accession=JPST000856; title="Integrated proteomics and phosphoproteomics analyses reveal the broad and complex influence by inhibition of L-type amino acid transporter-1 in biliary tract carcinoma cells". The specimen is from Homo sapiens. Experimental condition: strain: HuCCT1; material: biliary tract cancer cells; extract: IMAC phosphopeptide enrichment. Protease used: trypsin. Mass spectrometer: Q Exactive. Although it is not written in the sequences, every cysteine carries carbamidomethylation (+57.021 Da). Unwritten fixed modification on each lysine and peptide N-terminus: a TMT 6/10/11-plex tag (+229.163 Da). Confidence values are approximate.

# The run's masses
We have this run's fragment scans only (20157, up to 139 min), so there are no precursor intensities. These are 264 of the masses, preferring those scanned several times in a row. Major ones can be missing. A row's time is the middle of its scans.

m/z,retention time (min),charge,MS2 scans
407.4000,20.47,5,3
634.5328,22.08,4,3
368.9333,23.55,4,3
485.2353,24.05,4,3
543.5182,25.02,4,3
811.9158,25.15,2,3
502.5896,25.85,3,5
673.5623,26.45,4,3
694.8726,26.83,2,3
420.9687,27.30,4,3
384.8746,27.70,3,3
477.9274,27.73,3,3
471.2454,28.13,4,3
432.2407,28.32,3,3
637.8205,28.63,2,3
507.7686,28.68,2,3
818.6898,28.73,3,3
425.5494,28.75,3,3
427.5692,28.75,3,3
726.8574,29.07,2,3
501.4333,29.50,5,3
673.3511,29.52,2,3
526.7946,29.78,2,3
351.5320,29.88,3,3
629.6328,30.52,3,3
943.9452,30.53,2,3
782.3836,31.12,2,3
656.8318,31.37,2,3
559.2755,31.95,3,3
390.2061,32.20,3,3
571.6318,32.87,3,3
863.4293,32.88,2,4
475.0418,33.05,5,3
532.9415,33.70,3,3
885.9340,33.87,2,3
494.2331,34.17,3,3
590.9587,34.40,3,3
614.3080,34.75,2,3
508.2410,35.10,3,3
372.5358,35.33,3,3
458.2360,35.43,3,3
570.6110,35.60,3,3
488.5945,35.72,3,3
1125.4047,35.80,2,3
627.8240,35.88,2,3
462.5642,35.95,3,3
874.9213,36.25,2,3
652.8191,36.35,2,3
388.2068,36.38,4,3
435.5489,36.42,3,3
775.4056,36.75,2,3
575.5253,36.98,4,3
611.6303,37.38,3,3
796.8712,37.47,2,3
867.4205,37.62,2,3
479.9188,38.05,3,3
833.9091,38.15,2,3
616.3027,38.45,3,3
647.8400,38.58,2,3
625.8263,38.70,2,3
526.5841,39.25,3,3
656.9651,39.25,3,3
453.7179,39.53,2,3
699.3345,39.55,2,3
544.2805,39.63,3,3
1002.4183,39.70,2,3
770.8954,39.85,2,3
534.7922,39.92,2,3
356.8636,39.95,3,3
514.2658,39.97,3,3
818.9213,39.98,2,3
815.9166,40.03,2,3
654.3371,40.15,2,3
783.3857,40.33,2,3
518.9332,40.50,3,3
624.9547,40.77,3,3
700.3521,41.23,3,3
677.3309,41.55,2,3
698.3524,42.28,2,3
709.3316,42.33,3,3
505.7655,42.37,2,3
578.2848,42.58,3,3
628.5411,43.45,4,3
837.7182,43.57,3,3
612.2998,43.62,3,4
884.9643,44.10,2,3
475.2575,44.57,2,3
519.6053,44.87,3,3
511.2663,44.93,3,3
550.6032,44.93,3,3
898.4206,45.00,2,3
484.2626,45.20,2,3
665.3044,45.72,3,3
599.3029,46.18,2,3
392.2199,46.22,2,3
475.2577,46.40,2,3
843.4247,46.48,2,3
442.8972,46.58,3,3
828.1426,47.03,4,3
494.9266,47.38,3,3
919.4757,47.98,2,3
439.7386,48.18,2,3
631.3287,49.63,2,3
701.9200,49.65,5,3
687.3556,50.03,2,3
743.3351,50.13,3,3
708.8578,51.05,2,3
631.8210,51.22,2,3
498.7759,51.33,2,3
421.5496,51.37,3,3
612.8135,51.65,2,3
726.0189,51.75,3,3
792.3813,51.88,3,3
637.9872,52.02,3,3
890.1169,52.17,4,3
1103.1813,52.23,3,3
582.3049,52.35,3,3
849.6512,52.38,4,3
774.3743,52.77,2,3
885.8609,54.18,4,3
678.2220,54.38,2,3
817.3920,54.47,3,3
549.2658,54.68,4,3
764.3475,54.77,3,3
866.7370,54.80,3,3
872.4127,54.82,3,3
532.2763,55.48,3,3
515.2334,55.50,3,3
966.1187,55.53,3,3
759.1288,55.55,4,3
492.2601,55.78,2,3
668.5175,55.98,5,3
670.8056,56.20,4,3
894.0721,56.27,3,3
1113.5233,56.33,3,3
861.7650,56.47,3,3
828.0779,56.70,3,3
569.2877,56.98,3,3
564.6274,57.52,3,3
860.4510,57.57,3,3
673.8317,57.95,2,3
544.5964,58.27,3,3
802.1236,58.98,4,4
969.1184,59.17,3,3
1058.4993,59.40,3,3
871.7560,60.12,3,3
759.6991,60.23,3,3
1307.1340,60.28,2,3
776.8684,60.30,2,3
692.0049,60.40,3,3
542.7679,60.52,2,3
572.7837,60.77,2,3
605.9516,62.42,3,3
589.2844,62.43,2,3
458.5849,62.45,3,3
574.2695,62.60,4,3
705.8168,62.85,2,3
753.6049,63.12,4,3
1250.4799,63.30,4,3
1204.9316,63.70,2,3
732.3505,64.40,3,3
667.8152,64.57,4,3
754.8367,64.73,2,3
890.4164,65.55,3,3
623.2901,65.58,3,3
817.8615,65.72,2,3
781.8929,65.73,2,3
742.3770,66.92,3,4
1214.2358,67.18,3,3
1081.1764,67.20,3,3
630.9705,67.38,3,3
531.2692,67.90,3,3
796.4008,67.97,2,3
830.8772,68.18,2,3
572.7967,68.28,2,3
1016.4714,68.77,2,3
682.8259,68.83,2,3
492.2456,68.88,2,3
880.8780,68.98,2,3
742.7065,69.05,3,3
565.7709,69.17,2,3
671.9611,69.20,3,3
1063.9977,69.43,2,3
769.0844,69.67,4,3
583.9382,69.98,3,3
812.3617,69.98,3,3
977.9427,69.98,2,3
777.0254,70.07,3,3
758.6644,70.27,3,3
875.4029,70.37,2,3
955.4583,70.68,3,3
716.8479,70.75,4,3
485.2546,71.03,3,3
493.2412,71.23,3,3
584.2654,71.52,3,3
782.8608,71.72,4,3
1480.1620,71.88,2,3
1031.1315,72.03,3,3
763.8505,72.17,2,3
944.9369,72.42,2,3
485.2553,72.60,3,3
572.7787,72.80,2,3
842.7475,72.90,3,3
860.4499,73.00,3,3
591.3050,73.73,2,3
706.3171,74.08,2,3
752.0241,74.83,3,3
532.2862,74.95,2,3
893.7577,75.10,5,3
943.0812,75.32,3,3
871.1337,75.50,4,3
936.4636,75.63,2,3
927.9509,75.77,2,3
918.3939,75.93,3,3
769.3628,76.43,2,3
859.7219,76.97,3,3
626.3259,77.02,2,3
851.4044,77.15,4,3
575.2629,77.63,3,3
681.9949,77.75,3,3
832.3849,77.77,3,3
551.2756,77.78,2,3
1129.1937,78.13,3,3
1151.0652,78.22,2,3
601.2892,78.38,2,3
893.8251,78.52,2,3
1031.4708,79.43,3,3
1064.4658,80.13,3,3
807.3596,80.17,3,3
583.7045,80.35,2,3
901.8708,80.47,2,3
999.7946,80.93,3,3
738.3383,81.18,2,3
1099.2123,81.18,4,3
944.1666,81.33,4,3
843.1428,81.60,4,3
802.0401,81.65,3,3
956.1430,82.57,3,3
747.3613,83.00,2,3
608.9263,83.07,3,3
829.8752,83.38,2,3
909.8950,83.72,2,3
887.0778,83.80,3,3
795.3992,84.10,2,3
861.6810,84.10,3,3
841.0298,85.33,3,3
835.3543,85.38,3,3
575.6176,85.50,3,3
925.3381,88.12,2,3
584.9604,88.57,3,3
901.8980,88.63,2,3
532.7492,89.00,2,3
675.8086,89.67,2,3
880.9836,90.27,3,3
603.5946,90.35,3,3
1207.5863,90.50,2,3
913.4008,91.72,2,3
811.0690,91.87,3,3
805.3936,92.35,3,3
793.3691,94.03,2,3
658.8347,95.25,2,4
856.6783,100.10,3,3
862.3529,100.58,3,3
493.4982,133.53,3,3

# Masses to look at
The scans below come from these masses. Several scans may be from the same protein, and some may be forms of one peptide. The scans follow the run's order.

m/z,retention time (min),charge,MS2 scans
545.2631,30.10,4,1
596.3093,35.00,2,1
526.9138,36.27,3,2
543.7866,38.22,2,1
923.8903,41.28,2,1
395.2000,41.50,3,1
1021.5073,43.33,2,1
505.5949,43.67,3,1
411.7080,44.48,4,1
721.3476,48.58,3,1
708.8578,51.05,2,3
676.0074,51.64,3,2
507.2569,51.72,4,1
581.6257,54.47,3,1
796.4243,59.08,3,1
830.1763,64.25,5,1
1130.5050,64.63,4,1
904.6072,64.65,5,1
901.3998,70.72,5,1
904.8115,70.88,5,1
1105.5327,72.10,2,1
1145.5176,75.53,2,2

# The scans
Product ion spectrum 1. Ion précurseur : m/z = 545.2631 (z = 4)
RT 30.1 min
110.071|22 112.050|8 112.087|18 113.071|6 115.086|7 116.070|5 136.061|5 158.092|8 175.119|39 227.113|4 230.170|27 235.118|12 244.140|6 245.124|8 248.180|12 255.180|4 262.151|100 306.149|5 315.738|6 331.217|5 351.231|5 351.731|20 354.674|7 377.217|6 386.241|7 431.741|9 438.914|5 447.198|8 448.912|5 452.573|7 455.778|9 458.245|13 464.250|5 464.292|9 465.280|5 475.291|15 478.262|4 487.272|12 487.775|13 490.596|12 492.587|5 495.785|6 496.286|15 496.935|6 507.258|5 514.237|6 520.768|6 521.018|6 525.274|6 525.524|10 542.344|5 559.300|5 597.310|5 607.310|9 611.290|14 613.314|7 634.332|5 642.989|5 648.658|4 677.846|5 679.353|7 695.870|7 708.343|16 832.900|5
Annotation: 175.119 is y1, 262.151 is y2, 514.237 is y4, 611.290 is y5, 306.149 is y5 2+, 708.343 is y6, 354.674 is y6 2+, 351.731 is b2 2+, 832.900 is b10 2+, 158.092 is y1-NH3, 244.140 is y2-H2O, 245.124 is y2-NH3, 386.241 is b3-H3PO4 2+, 487.272 is b5-H3PO4 2+, 520.768 is parent-H3PO4 4+, 235.118 is internal PH, 447.198 is internal PPHD, 110.071 is H immonium, 112.087 is R-NH3 immonium, 230.170 is intact tag, 487.775 is b5-H3PO4 2+ isotope, 521.018 is parent-H3PO4 4+ isotope
Best hit: KDS[Phospho]SDRENPPHDSR
Certainty: 75%
Runners-up: KDSS[Phospho]DRENPPHDSR [20%]
Protein: Protein Jade-3 (JADE3, Q92613)

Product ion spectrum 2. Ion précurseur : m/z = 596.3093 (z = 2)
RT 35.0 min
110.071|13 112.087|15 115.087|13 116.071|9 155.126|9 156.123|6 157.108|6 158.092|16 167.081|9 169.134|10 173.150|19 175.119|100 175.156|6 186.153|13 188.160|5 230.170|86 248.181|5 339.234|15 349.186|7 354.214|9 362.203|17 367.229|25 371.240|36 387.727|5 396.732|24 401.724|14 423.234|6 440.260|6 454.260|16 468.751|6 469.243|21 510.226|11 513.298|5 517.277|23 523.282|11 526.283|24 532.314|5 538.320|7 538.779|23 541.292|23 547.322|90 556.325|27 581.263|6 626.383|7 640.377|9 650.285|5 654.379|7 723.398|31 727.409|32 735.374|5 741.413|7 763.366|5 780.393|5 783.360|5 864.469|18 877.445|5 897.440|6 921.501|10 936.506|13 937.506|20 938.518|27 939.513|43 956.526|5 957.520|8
Annotation: 175.119 is y1, 371.240 is y3, 367.229 is b1, 454.260 is b2, 541.292 is b3, 654.379 is b4, 157.108 is y1-H2O, 158.092 is y1-NH3, 354.214 is y3-NH3, 440.260 is y4-H3PO4, 640.377 is y6-H3PO4, 727.409 is y7-H3PO4, 523.282 is b3-H2O, 723.398 is b5-H3PO4, 362.203 is b5-H3PO4 2+, 339.234 is a1, 513.298 is a3, 626.383 is a4, 547.322 is parent-H3PO4 2+, 110.071 is H immonium, 112.087 is R-NH3 immonium, 230.170 is intact tag
Best hit: HSSIS[Phospho]PVR
Certainty: 99%
Runners-up: none found
Protein: Cyclin-dependent kinase 12 (CDK12, Q9NYV4)

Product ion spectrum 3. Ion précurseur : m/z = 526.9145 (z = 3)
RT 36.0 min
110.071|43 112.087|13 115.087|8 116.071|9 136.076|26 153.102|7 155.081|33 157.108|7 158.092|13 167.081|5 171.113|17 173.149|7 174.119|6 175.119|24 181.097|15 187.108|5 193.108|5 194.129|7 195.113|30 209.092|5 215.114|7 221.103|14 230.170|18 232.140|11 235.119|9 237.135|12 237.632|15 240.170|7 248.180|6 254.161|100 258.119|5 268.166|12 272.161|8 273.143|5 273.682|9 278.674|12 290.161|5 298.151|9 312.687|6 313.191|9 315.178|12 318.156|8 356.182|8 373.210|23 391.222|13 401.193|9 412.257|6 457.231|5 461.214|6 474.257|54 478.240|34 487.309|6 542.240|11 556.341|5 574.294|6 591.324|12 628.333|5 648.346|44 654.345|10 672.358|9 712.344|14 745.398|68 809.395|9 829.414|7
Annotation: none made
Best hit: not identified

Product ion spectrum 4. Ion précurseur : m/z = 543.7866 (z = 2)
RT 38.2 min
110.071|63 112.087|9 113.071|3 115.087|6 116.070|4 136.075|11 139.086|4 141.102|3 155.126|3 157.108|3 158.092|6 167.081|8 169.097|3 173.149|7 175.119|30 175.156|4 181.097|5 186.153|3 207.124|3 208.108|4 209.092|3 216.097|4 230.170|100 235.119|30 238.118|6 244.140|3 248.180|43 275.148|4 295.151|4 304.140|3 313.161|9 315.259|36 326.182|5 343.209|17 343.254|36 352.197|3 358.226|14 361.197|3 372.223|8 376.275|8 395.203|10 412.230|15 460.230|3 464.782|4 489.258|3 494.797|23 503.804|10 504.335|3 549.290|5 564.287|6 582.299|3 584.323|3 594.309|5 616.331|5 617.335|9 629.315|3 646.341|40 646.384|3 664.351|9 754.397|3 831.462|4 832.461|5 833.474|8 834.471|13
Annotation: 175.119 is y1, 343.209 is y3, 343.254 is b1, 157.108 is y1-H2O, 158.092 is y1-NH3, 326.182 is y3-NH3, 412.230 is y4-H3PO4, 549.290 is y5-H3PO4, 275.148 is y5-H3PO4 2+, 646.341 is y6-H3PO4, 646.384 is b4-H3PO4, 372.223 is b5-H3PO4 2+, 315.259 is a1, 494.797 is parent-H3PO4 2+, 141.102 is internal PA-CO, 169.097 is internal PA, 207.124 is internal PH-CO, 235.119 is internal PH, 110.071 is H immonium, 112.087 is R-NH3 immonium, 230.170 is intact tag
Best hit: IPHS[Phospho]PAR
Certainty: 99%
Runners-up: none found
Protein: Liprin-alpha-1 (PPFIA1, Q13136)

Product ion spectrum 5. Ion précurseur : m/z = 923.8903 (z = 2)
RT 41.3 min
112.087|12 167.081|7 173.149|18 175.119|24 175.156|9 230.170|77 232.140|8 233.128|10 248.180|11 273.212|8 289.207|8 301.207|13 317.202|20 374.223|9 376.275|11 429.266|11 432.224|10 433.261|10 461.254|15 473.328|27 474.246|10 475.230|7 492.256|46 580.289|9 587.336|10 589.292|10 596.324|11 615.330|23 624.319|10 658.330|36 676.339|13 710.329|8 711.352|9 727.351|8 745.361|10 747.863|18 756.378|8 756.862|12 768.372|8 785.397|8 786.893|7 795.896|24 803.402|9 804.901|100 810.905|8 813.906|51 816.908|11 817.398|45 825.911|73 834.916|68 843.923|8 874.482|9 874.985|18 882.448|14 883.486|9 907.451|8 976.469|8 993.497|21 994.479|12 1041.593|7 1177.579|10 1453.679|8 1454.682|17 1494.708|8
Annotation: 175.119 is y1, 232.140 is y2, 492.256 is y4, 317.202 is b1, 374.223 is b2, 461.254 is b3, 624.319 is b4, 711.352 is b5, 768.372 is b6, 474.246 is y4-H2O, 475.230 is y4-NH3, 658.330 is y6-H3PO4, 907.451 is b7-NH3, 993.497 is b8-H3PO4, 289.207 is a1, 433.261 is a3, 596.324 is a4, 112.087 is R-NH3 immonium, 230.170 is intact tag
Best hit: SGSYSGRS[Phospho]PS[Phospho]PYGR
Certainty: 99%
Runners-up: none found
Protein: Cyclin-dependent kinase 12 (CDK12, Q9NYV4)

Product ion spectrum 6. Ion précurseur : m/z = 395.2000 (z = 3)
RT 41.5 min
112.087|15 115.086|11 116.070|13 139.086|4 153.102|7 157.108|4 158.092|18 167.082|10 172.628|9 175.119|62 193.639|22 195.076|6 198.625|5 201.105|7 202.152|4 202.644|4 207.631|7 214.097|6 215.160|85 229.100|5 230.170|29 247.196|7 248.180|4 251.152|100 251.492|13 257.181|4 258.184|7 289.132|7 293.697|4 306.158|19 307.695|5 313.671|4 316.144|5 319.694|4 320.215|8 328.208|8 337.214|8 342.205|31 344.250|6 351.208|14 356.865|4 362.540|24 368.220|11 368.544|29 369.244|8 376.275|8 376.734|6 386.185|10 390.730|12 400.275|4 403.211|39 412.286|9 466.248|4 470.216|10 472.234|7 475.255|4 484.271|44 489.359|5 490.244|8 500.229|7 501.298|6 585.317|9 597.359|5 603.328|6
Annotation: 175.119 is y1, 306.158 is y2, 403.211 is y3, 193.639 is b1 2+, 501.298 is b2, 251.152 is b2 2+, 307.695 is b3 2+, 157.108 is y1-H2O, 158.092 is y1-NH3, 289.132 is y2-NH3, 386.185 is y3-NH3, 472.234 is y4-H3PO4, 585.317 is y5-H3PO4, 484.271 is b2-NH3, 597.359 is b3-NH3, 342.205 is b4-H3PO4 2+, 390.730 is b5-H3PO4 2+, 362.540 is parent-H3PO4 3+, 201.105 is internal PM-CO, 229.100 is internal PM, 112.087 is R-NH3 immonium, 230.170 is intact tag
Best hit: RDLS[Phospho]PMR
Certainty: 90%
Runners-up: none found
Protein: Transcription factor HIVEP2 (HIVEP2, P31629)

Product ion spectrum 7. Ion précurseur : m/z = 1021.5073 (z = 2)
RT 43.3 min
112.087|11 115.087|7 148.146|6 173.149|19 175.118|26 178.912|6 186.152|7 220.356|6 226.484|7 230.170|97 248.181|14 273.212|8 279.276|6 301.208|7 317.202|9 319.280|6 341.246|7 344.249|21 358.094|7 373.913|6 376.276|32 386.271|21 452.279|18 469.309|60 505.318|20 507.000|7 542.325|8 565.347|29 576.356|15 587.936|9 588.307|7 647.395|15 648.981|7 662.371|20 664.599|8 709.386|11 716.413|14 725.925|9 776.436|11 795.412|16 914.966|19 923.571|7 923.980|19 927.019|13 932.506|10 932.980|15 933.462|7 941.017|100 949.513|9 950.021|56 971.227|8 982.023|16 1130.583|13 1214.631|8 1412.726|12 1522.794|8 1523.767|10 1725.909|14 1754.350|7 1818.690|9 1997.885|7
Annotation: 376.276 is y1, 505.318 is y2, 576.356 is y3, 647.395 is y4, 776.436 is y5, 1130.583 is y8, 386.271 is b1, 469.309 is b2-H3PO4, 112.087 is R-NH3 immonium, 230.170 is intact tag
Best hit: RT[Phospho]PTM[Oxidation]PQEEAAEK
Certainty: 90%
Runners-up: RTPT[Phospho]M[Oxidation]PQEEAAEK [10%]
Protein: a variant or close relative of Cyclin-dependent kinase 12 (CDK12, Q9NYV4)

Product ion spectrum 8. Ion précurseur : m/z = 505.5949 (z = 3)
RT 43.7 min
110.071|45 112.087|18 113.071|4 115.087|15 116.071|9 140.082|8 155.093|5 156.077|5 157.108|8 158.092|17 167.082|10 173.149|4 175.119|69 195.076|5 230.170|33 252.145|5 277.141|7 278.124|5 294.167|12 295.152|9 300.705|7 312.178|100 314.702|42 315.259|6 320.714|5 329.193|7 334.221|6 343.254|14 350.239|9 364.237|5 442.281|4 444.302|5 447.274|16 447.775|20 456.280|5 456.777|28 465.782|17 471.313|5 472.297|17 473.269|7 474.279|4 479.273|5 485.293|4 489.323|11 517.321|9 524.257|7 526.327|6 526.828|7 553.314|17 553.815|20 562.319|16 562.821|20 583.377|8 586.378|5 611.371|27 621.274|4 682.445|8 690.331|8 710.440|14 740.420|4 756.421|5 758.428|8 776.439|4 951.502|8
Annotation: 175.119 is y1, 312.178 is y2, 524.257 is y4, 343.254 is b1, 472.297 is b2, 314.702 is b3 2+, 364.237 is b4 2+, 157.108 is y1-H2O, 158.092 is y1-NH3, 294.167 is y2-H2O, 295.152 is y2-NH3, 690.331 is y6-H3PO4, 611.371 is b3-NH3, 710.440 is b4-NH3, 447.274 is b6-H3PO4 2+, 553.314 is b8-H3PO4 2+, 315.259 is a1, 444.302 is a2, 110.071 is H immonium, 112.087 is R-NH3 immonium, 230.170 is intact tag, 553.815 is b8-H3PO4 2+ isotope
Best hit: LERVPS[Phospho]PDHR
Certainty: 99%
Runners-up: none found
Protein: Pre-mRNA-splicing factor 38A (PRPF38A, Q8NAV1)

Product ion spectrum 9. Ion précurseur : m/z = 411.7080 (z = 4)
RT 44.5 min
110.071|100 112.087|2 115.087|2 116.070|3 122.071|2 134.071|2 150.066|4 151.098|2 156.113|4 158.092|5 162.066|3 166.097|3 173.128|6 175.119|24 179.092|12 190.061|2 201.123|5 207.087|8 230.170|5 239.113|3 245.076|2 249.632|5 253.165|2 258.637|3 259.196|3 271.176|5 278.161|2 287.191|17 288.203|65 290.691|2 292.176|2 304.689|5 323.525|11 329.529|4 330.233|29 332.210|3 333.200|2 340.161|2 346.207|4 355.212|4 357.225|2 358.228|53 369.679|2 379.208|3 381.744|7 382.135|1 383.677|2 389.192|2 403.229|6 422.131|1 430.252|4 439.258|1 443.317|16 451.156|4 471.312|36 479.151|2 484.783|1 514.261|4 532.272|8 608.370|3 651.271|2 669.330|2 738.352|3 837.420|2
Annotation: 175.119 is y1, 288.203 is y2, 403.229 is y3, 532.272 is y4, 669.330 is y5, 340.161 is y11 4+, 287.191 is b1, 358.228 is b2, 471.312 is b3, 608.370 is b4, 304.689 is b4 2+, 355.212 is b5 2+, 158.092 is y1-NH3, 271.176 is y2-NH3, 514.261 is y4-H2O, 738.352 is y6-H3PO4, 369.679 is y6-H3PO4 2+, 837.420 is y7-H3PO4, 346.207 is b5-H2O 2+, 439.258 is b7-H3PO4 2+, 259.196 is a1, 330.233 is a2, 443.317 is a3, 173.128 is internal TV-CO, 201.123 is internal TV, 239.113 is internal HT, 245.076 is internal ED, 382.135 is internal HED, 110.071 is H immonium, 112.087 is R-NH3 immonium, 230.170 is intact tag
Best hit: GALHTVS[Phospho]HEDIR
Certainty: 98%
Runners-up: none found
Protein: Liprin-alpha-1 (PPFIA1, Q13136)

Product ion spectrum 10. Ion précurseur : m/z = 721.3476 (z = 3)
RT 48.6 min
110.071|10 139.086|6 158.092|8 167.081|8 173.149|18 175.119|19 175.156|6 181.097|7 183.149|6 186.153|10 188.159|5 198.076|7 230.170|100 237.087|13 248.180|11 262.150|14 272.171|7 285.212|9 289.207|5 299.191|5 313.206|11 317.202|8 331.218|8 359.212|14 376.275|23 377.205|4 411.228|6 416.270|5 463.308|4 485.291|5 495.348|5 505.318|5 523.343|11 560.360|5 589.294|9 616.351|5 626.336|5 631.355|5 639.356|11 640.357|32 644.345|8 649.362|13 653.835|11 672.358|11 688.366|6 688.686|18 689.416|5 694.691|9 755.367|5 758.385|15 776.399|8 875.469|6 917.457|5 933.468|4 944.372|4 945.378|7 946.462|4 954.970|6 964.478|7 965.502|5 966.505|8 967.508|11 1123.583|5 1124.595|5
Annotation: 376.275 is y1, 505.318 is y2, 411.228 is y4 2+, 653.835 is y8 2+, 317.202 is b1, 416.270 is b2, 933.468 is y5-NH3, 485.291 is b3-H3PO4, 758.385 is b6-H3PO4, 289.207 is a1, 688.686 is parent-H3PO4 3+, 230.170 is intact tag
Best hit: SVS[Phospho]GTDVQEECREK
Certainty: 80%
Runners-up: SVSGT[Phospho]DVQEECREK [20%]
Protein: Nuclear autoantigenic sperm protein (NASP, P49321)

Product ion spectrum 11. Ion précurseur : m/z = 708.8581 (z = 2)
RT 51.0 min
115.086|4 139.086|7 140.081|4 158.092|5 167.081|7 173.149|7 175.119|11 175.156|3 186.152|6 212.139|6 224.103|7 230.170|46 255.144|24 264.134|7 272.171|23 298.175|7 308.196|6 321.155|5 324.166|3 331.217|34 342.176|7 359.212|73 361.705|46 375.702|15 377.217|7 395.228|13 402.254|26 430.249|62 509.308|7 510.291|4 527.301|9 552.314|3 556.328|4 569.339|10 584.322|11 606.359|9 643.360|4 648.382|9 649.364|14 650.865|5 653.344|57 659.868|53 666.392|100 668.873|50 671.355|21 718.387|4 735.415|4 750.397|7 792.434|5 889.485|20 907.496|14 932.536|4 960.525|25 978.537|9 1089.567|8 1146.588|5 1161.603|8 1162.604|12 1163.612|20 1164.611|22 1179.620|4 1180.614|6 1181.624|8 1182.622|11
Annotation: 175.119 is y1, 272.171 is y2, 569.339 is y5, 666.392 is y6, 359.212 is b1, 430.249 is b2, 527.301 is b3, 584.322 is b4, 158.092 is y1-NH3, 255.144 is y2-NH3, 342.176 is y3-NH3, 552.314 is y5-NH3, 648.382 is y6-H2O, 649.364 is y6-NH3, 735.415 is y7-H3PO4, 792.434 is y8-H3PO4, 889.485 is y9-H3PO4, 653.344 is b5-H3PO4, 750.397 is b6-H3PO4, 960.525 is b8-H3PO4, 331.217 is a1, 402.254 is a2, 556.328 is a4, 659.868 is parent-H3PO4 2+, 298.175 is internal PLS, 308.196 is internal PPL, 395.228 is internal PPLS, 230.170 is intact tag
Best hit: EAPGS[Phospho]PPLSPR
Certainty: 99%
Runners-up: none found
Protein: B-cell CLL/lymphoma 9-like protein (BCL9L, Q86UU0)

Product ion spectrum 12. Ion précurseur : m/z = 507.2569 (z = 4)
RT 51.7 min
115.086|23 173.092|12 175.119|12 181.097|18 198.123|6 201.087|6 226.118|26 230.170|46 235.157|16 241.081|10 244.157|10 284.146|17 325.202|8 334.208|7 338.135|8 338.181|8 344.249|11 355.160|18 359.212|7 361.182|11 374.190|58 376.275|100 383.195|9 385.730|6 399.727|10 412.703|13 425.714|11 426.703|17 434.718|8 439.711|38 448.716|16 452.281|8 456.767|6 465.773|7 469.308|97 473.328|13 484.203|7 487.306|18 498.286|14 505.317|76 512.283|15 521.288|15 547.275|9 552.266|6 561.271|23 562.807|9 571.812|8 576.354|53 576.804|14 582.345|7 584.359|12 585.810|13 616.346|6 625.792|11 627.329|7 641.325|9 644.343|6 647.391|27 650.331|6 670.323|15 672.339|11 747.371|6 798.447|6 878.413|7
Compared with scan 7, the neutral mass is about 16.00 Da lighter. Shared peaks include that scan's y1, y2, y3 and y4.
Annotation: 376.275 is y1, 505.317 is y2, 576.354 is y3, 647.391 is y4, 284.146 is b2 2+, 383.195 is b4 2+, 448.716 is b5 2+, 561.271 is b7 2+, 625.792 is b8 2+, 487.306 is y2-H2O, 244.157 is y2-H2O 2+, 469.308 is b2-H3PO4, 235.157 is b2-H3PO4 2+, 747.371 is b4-H2O, 334.208 is b4-H3PO4 2+, 374.190 is b4-H2O 2+, 798.447 is b5-H3PO4, 878.413 is b5-H2O, 399.727 is b5-H3PO4 2+, 439.711 is b5-H2O 2+, 512.283 is b7-H3PO4 2+, 552.266 is b7-H2O 2+, 576.804 is b8-H3PO4 2+, 641.325 is b9-H3PO4 2+, 173.092 is internal EA-CO, 198.123 is internal PQ-CO, 201.087 is internal EA, 226.118 is internal PQ, 355.160 is internal PQE, 484.203 is internal PQEE, 230.170 is intact tag
Best hit: RT[Phospho]PTMPQEEAAEK
Certainty: 99%
Runners-up: none found
Protein: a variant or close relative of Cyclin-dependent kinase 12 (CDK12, Q9NYV4)

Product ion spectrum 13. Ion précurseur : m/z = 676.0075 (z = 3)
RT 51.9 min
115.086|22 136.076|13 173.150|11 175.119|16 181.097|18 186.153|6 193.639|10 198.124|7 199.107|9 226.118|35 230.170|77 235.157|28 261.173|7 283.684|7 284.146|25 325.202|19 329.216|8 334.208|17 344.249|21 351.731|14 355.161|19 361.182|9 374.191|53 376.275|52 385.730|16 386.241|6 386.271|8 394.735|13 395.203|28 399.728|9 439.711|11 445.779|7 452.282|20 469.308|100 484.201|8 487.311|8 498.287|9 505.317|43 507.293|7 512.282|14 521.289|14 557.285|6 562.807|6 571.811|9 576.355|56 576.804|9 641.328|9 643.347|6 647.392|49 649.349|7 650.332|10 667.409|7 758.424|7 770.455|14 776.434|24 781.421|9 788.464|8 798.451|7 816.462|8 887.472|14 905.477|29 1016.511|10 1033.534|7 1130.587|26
The same neutral mass as scan 12, at another charge and at about the same time. Recurring here: scan 12's b2 2+, y1, y2, y3 and y4.
Annotation: 376.275 is y1, 505.317 is y2, 576.355 is y3, 647.392 is y4, 776.434 is y5, 905.477 is y6, 1033.534 is y7, 1130.587 is y8, 386.271 is b1, 193.639 is b1 2+, 284.146 is b2 2+, 487.311 is y2-H2O, 758.424 is y5-H2O, 887.472 is y6-H2O, 1016.511 is y7-NH3, 557.285 is y8-NH3 2+, 469.308 is b2-H3PO4, 235.157 is b2-H3PO4 2+, 283.684 is b3-H3PO4 2+, 667.409 is b4-H3PO4, 334.208 is b4-H3PO4 2+, 374.191 is b4-H2O 2+, 798.451 is b5-H3PO4, 399.728 is b5-H3PO4 2+, 439.711 is b5-H2O 2+, 512.282 is b7-H3PO4 2+, 576.804 is b8-H3PO4 2+, 641.328 is b9-H3PO4 2+, 643.347 is parent-H3PO4 3+, 181.097 is internal PT-H2O, 198.124 is internal PQ-CO, 199.107 is internal PT, 226.118 is internal PQ, 355.161 is internal PQE, 484.201 is internal PQEE, 230.170 is intact tag
Best hit: RT[Phospho]PTMPQEEAAEK
Certainty: 99%
Runners-up: none found
Protein: a variant or close relative of Cyclin-dependent kinase 12 (CDK12, Q9NYV4)

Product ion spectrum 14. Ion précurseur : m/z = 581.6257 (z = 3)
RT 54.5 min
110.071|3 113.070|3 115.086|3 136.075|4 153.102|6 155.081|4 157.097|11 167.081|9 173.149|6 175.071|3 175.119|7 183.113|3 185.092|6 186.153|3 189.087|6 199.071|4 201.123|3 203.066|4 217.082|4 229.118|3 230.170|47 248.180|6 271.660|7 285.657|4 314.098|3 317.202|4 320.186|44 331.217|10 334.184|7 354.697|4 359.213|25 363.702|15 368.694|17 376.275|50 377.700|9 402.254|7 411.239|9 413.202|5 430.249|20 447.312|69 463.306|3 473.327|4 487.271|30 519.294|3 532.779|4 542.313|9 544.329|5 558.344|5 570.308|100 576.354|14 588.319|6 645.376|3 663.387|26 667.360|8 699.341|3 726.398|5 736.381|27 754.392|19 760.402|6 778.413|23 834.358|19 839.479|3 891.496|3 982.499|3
Annotation: 376.275 is y1, 447.312 is y2, 576.354 is y3, 663.387 is y4, 778.413 is y5, 891.496 is y6, 359.213 is b1, 430.249 is b2, 487.271 is b3, 558.344 is y3-H2O, 645.376 is y4-H2O, 760.402 is y5-H2O, 570.308 is b4-H3PO4, 667.360 is b5-H3PO4, 754.392 is b6-H3PO4, 834.358 is b6-H2O, 982.499 is b8-H3PO4, 331.217 is a1, 402.254 is a2, 157.097 is internal PS-CO, 167.081 is internal PS-H2O, 175.071 is internal DS-CO, 183.113 is internal SL-H2O, 185.092 is internal PS, 189.087 is internal SE-CO, 199.071 is internal SE-H2O, 201.123 is internal SL, 203.066 is internal DS, 217.082 is internal SE, 229.118 is internal LD, 413.202 is internal PSLD, 230.170 is intact tag
Best hit: EAGT[Phospho]PSLDSEAK
Certainty: 98%
Runners-up: none found
Protein: B-cell CLL/lymphoma 9-like protein (BCL9L, Q86UU0)

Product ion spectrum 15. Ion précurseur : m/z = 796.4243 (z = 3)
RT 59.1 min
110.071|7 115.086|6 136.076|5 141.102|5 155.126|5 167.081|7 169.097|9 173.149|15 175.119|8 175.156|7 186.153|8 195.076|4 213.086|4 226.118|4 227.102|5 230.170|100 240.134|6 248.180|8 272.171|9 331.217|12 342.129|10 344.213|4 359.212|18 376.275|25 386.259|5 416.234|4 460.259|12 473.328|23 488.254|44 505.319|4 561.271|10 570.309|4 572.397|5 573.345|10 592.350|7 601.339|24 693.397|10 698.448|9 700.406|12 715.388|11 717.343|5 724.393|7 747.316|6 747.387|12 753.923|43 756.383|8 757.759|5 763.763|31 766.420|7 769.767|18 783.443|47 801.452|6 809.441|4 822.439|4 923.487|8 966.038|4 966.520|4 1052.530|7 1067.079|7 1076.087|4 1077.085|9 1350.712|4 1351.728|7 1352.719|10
Annotation: 376.275 is y1, 505.319 is y2, 592.350 is y3, 693.397 is y4, 822.439 is y5, 923.487 is y6, 1052.530 is y7, 753.923 is y9 2+, 359.212 is b1, 488.254 is b2, 601.339 is b3, 700.406 is b4, 966.038 is y13-H3PO4 2+, 783.443 is b5-H3PO4, 331.217 is a1, 460.259 is a2, 573.345 is a3, 763.763 is parent-H3PO4 3+, 230.170 is intact tag
Best hit: EEIVT[Phospho]PKETETSEK
Certainty: 99%
Runners-up: none found
Protein: Cyclin-dependent kinase 12 (CDK12, Q9NYV4)

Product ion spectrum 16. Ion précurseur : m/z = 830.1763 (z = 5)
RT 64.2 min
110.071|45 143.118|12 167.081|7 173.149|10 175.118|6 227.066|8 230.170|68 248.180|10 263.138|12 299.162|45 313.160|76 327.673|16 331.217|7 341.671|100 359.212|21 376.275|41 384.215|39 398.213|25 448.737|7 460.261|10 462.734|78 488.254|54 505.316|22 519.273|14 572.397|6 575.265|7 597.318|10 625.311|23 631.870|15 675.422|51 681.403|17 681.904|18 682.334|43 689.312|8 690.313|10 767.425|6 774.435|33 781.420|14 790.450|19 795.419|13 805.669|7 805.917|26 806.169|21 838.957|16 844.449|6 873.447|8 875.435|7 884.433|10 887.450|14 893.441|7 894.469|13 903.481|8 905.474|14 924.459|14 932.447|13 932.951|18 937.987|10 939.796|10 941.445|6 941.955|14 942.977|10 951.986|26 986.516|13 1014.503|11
Annotation: 376.275 is y1, 505.316 is y2, 675.422 is y4, 790.450 is y5, 905.474 is y6, 631.870 is y7 2+, 681.403 is y8 2+, 774.435 is y10 2+, 838.957 is y11 2+, 903.481 is y12 2+, 359.212 is b1, 488.254 is b2, 625.311 is b3, 313.160 is b3 2+, 682.334 is b4, 341.671 is b4 2+, 795.419 is b5, 398.213 is b5 2+, 924.459 is b6, 462.734 is b6 2+, 519.273 is b7 2+, 894.469 is y12-H2O 2+, 937.987 is y13-H3PO4 2+, 986.516 is y14-H3PO4 2+, 331.217 is a1, 460.261 is a2, 597.318 is a3, 767.425 is a5, 110.071 is H immonium, 230.170 is intact tag, 681.904 is y8 2+ isotope
Best hit: EEHGIELSS[Phospho]PRHS[Phospho]DNPS[Phospho]EEGEVKDDGLEK
Certainty: 40%
Runners-up: EEHGIELS[Phospho]S[Phospho]PRHSDNPS[Phospho]EEGEVKDDGLEK [25%]; EEHGIELS[Phospho]SPRHS[Phospho]DNPS[Phospho]EEGEVKDDGLEK [10%]
Protein: Chromodomain-helicase-DNA-binding protein 2 (CHD2, O14647), if the peptide is right

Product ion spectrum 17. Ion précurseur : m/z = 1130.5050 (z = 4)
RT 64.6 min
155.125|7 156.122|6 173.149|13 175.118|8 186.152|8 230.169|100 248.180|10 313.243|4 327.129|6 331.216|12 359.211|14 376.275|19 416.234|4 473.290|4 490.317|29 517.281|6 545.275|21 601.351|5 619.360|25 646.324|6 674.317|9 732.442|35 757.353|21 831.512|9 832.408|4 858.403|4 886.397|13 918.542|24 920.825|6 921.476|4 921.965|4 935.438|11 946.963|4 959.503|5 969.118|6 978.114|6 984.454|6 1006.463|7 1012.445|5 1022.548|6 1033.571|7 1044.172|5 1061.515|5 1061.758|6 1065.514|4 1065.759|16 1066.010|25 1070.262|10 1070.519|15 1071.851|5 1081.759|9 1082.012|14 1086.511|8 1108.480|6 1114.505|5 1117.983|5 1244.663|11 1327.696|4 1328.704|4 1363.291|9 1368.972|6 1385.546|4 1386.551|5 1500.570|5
Annotation: 376.275 is y1, 490.317 is y2, 619.360 is y3, 732.442 is y4, 831.512 is y5, 918.542 is y6, 1033.571 is y7, 1244.663 is y9, 1061.515 is y21 3+, 359.211 is b1, 416.234 is b2, 545.275 is b3, 674.317 is b4, 473.290 is y2-NH3, 601.351 is y3-H2O, 1327.696 is y10-CH4SO, 757.353 is b5-H3PO4, 886.397 is b6-H3PO4, 331.216 is a1, 646.324 is a4, 1114.505 is parent-CH4SO 4+, 327.129 is internal PND, 230.169 is intact tag, 1328.704 is y10-CH4SO isotope
Best hit: EGEET[Phospho]EGS[Phospho]EEDDKENDKTEEM[Oxidation]PNDSVLENK
Certainty: 50%
Runners-up: EGEET[Phospho]EGSEEDDKENDKT[Phospho]EEM[Oxidation]PNDSVLENK [25%]; EGEETEGS[Phospho]EEDDKENDKT[Phospho]EEM[Oxidation]PNDSVLENK [20%]
Protein: Nuclear autoantigenic sperm protein (NASP, P49321)

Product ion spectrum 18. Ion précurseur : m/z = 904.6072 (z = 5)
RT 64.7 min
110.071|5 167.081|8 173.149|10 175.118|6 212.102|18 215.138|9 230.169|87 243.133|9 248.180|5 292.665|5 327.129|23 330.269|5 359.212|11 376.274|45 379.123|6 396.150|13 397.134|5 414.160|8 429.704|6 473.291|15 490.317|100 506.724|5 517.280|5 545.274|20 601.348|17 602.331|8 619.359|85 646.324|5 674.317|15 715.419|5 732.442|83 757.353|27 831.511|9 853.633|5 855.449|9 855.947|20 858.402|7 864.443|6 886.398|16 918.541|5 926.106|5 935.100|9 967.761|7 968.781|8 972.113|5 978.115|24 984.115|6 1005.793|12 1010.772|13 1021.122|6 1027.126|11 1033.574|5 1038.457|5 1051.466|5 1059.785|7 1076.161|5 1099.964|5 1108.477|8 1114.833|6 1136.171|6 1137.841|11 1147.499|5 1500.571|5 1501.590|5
Annotation: 376.274 is y1, 490.317 is y2, 619.359 is y3, 732.442 is y4, 831.511 is y5, 918.541 is y6, 1033.574 is y7, 359.212 is b1, 545.274 is b3, 674.317 is b4, 473.291 is y2-NH3, 601.348 is y3-H2O, 602.331 is y3-NH3, 715.419 is y4-NH3, 757.353 is b5-H3PO4, 886.398 is b6-H3PO4, 646.324 is a4, 212.102 is internal PN, 215.138 is internal LE-CO, 243.133 is internal LE, 327.129 is internal PND, 414.160 is internal PNDS, 230.169 is intact tag
Best hit: EGEET[Phospho]EGS[Phospho]EEDDKENDKTEEM[Oxidation]PNDSVLENK
Certainty: 55%
Runners-up: EGEET[Phospho]EGSEEDDKENDKT[Phospho]EEM[Oxidation]PNDSVLENK [20%]; EGEETEGS[Phospho]EEDDKENDKT[Phospho]EEM[Oxidation]PNDSVLENK [15%]
Protein: Nuclear autoantigenic sperm protein (NASP, P49321)

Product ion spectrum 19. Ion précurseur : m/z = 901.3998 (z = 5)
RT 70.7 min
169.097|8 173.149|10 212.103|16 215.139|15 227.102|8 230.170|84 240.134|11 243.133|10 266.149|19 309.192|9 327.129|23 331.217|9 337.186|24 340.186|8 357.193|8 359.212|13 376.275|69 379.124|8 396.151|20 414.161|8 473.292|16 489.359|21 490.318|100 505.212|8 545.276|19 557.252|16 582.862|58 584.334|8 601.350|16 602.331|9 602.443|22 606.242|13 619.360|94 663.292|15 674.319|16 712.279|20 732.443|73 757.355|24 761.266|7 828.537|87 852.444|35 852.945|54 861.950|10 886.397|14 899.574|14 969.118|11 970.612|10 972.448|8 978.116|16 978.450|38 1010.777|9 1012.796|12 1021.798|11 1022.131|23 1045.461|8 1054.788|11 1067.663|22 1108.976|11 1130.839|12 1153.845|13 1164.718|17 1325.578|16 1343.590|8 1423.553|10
Annotation: 376.275 is y1, 490.318 is y2, 619.360 is y3, 732.443 is y4, 359.212 is b1, 545.276 is b3, 674.319 is b4, 473.292 is y2-NH3, 601.350 is y3-H2O, 602.331 is y3-NH3, 757.355 is b5-H3PO4, 886.397 is b6-H3PO4, 331.217 is a1, 327.129 is internal PND, 414.161 is internal PNDS, 230.170 is intact tag
Best hit: EGEET[Phospho]EGS[Phospho]EEDDKENDKTEEMPNDSVLENK
Certainty: 30%
Runners-up: EGEET[Phospho]EGSEEDDKENDKTEEMPNDS[Phospho]VLENK [25%]; EGEET[Phospho]EGSEEDDKENDKT[Phospho]EEMPNDSVLENK [15%]; EGEETEGS[Phospho]EEDDKENDKTEEMPNDS[Phospho]VLENK [10%]
Protein: Nuclear autoantigenic sperm protein (NASP, P49321), if the peptide is right

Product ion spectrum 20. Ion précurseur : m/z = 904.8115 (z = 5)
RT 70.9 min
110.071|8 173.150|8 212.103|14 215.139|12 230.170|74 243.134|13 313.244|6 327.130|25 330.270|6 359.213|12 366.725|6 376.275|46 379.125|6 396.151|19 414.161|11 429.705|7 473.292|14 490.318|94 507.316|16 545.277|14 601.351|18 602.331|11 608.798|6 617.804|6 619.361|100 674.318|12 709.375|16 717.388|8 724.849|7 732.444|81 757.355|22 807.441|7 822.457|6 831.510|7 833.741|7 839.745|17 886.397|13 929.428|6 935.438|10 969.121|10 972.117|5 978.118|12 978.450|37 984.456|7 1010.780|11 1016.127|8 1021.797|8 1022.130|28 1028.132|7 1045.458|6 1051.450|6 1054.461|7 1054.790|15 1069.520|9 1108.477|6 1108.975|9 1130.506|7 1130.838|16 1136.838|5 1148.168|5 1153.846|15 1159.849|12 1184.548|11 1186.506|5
Annotation: 376.275 is y1, 490.318 is y2, 619.361 is y3, 732.444 is y4, 366.725 is y4 2+, 831.510 is y5, 359.213 is b1, 545.277 is b3, 674.318 is b4, 473.292 is y2-NH3, 601.351 is y3-H2O, 602.331 is y3-NH3, 757.355 is b5-H3PO4, 886.397 is b6-H3PO4, 1130.506 is parent 4+, 212.103 is internal PN, 215.139 is internal LE-CO, 243.134 is internal LE, 327.130 is internal PND, 414.161 is internal PNDS, 230.170 is intact tag
Best hit: EGEET[Phospho]EGS[Phospho]EEDDKENDKTEEM[Oxidation]PNDSVLENK isolated at M+1
Certainty: 35%
Runners-up: EGEET[Phospho]EGSEEDDKENDKTEEM[Oxidation]PNDS[Phospho]VLENK isolated at M+1 [20%]; EGEET[Phospho]EGSEEDDKENDKT[Phospho]EEM[Oxidation]PNDSVLENK isolated at M+1 [15%]; EGEETEGS[Phospho]EEDDKENDKTEEM[Oxidation]PNDS[Phospho]VLENK isolated at M+1 [10%]
Protein: Nuclear autoantigenic sperm protein (NASP, P49321), if the peptide is right

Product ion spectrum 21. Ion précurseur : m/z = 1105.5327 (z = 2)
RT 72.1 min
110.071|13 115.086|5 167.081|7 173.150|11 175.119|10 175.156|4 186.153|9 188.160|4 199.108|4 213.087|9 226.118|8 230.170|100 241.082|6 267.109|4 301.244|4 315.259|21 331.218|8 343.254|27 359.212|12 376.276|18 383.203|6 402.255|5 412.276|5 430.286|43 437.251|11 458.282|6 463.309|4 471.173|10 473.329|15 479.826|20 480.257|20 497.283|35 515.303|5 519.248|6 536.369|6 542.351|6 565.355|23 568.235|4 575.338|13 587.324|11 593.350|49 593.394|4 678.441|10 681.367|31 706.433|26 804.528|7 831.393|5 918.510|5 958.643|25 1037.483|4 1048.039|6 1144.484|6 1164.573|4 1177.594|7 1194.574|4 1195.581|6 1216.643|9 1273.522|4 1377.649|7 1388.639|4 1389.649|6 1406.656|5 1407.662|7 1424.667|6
Annotation: 175.119 is y1, 497.283 is y4, 681.367 is y6, 343.254 is b1, 430.286 is b2, 593.350 is b3, 706.433 is b4, 918.510 is b6, 383.203 is y3-NH3, 480.257 is y4-NH3, 1194.574 is y11-H3PO4, 1406.656 is y13-H3PO4, 412.276 is b2-H2O, 575.338 is b3-H2O, 315.259 is a1, 565.355 is a3, 678.441 is a4, 213.087 is internal PD, 226.118 is internal PQ, 471.173 is internal PDEE, 230.170 is intact tag, 1195.581 is y11-H3PO4 isotope, 1407.662 is y13-H3PO4 isotope
Best hit: ISYIPDEEVSS[Phospho]PSPPQR
Certainty: 80%
Runners-up: ISYIPDEEVS[Phospho]SPSPPQR [15%]
Protein: Insulin-like growth factor 2 mRNA-binding protein 2 (IGF2BP2, Q9Y6M1)

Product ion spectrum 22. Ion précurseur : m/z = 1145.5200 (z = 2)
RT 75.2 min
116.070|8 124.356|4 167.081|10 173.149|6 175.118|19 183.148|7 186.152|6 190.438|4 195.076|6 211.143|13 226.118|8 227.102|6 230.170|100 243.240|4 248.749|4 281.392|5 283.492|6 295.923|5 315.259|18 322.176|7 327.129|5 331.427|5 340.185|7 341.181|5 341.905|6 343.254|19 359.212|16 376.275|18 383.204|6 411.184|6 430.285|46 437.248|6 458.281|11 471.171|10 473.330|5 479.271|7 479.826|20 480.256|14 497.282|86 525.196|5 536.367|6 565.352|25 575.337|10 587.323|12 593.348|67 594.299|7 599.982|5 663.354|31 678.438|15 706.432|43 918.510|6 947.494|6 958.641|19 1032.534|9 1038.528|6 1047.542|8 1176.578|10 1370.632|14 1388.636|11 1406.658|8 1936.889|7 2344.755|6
Annotation: 175.118 is y1, 497.282 is y4, 343.254 is b1, 430.285 is b2, 593.348 is b3, 706.432 is b4, 918.510 is b6, 383.204 is y3-NH3, 479.271 is y4-H2O, 480.256 is y4-NH3, 663.354 is y6-H3PO4, 575.337 is b3-H2O, 315.259 is a1, 565.352 is a3, 678.438 is a4, 183.148 is internal IP-CO, 211.143 is internal IP, 226.118 is internal PQ, 471.171 is internal PDEE, 230.170 is intact tag
Best hit: ISYIPDEEVSS[Phospho]PS[Phospho]PPQR
Certainty: 80%
Runners-up: ISYIPDEEVS[Phospho]SPS[Phospho]PPQR [15%]
Protein: Insulin-like growth factor 2 mRNA-binding protein 2 (IGF2BP2, Q9Y6M1)

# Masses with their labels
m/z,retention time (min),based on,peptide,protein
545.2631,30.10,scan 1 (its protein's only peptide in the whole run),KDS[Phospho]SDRENPPHDSR (site uncertain),JADE3 (rests on one peptide)
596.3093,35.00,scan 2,HSSIS[Phospho]PVR,CDK12
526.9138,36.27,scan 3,unlabelled,-
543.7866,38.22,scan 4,IPHS[Phospho]PAR,PPFIA1
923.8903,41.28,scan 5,SGSYSGRS[Phospho]PS[Phospho]PYGR,CDK12
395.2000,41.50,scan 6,RDLS[Phospho]PMR,HIVEP2
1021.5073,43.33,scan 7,RT[Phospho]PTM[Oxidation]PQEEAAEK (site uncertain),a variant or close relative of CDK12
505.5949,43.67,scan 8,LERVPS[Phospho]PDHR,PRPF38A
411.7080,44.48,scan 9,GALHTVS[Phospho]HEDIR,PPFIA1
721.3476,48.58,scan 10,SVS[Phospho]GTDVQEECREK (site uncertain),NASP
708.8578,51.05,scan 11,EAPGS[Phospho]PPLSPR,BCL9L
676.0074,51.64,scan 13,RT[Phospho]PTMPQEEAAEK,a variant or close relative of CDK12
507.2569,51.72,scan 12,RT[Phospho]PTMPQEEAAEK,a variant or close relative of CDK12
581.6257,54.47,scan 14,EAGT[Phospho]PSLDSEAK,BCL9L
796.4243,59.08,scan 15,EEIVT[Phospho]PKETETSEK,CDK12
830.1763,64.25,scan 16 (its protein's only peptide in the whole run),EEHGIELSS[Phospho]PRHS[Phospho]DNPS[Phospho]EEGEVKDDGLEK (only a guess),"CHD2, if the peptide is right (rests on one peptide)"
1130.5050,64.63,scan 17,EGEET[Phospho]EGS[Phospho]EEDDKENDKTEEM[Oxidation]PNDSVLENK (site uncertain),NASP
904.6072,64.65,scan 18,EGEET[Phospho]EGS[Phospho]EEDDKENDKTEEM[Oxidation]PNDSVLENK (site uncertain),NASP
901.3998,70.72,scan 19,EGEET[Phospho]EGS[Phospho]EEDDKENDKTEEMPNDSVLENK (only a guess),"NASP, if the peptide is right"
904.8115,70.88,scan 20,EGEET[Phospho]EGS[Phospho]EEDDKENDKTEEM[Oxidation]PNDSVLENK isolated at M+1 (only a guess),"NASP, if the peptide is right"
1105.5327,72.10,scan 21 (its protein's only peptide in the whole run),ISYIPDEEVSS[Phospho]PSPPQR (site uncertain),IGF2BP2 (rests on one peptide)
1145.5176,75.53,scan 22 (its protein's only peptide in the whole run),ISYIPDEEVSS[Phospho]PS[Phospho]PPQR (site uncertain),IGF2BP2 (rests on one peptide)

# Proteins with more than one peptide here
- Scans 2, 5, 7, 12, 13 and 15: 4 peptides of Cyclin-dependent kinase 12 (CDK12, Q9NYV4) or of its close relatives.
- Scans 4 and 9: 2 peptides of Liprin-alpha-1 (PPFIA1, Q13136). These scans cover residues 705-711 and 757-768 of its 1202 residues.
- Scans 10, 17 and 18: 2 peptides of Nuclear autoantigenic sperm protein (NASP, P49321). These scans cover residues 244-257 and 473-502 of its 788 residues. Scans 19 and 20 may belong here too.
- Scans 11 and 14: 2 peptides of B-cell CLL/lymphoma 9-like protein (BCL9L, Q86UU0). These scans cover residues 17-27 and 126-137 of its 1499 residues.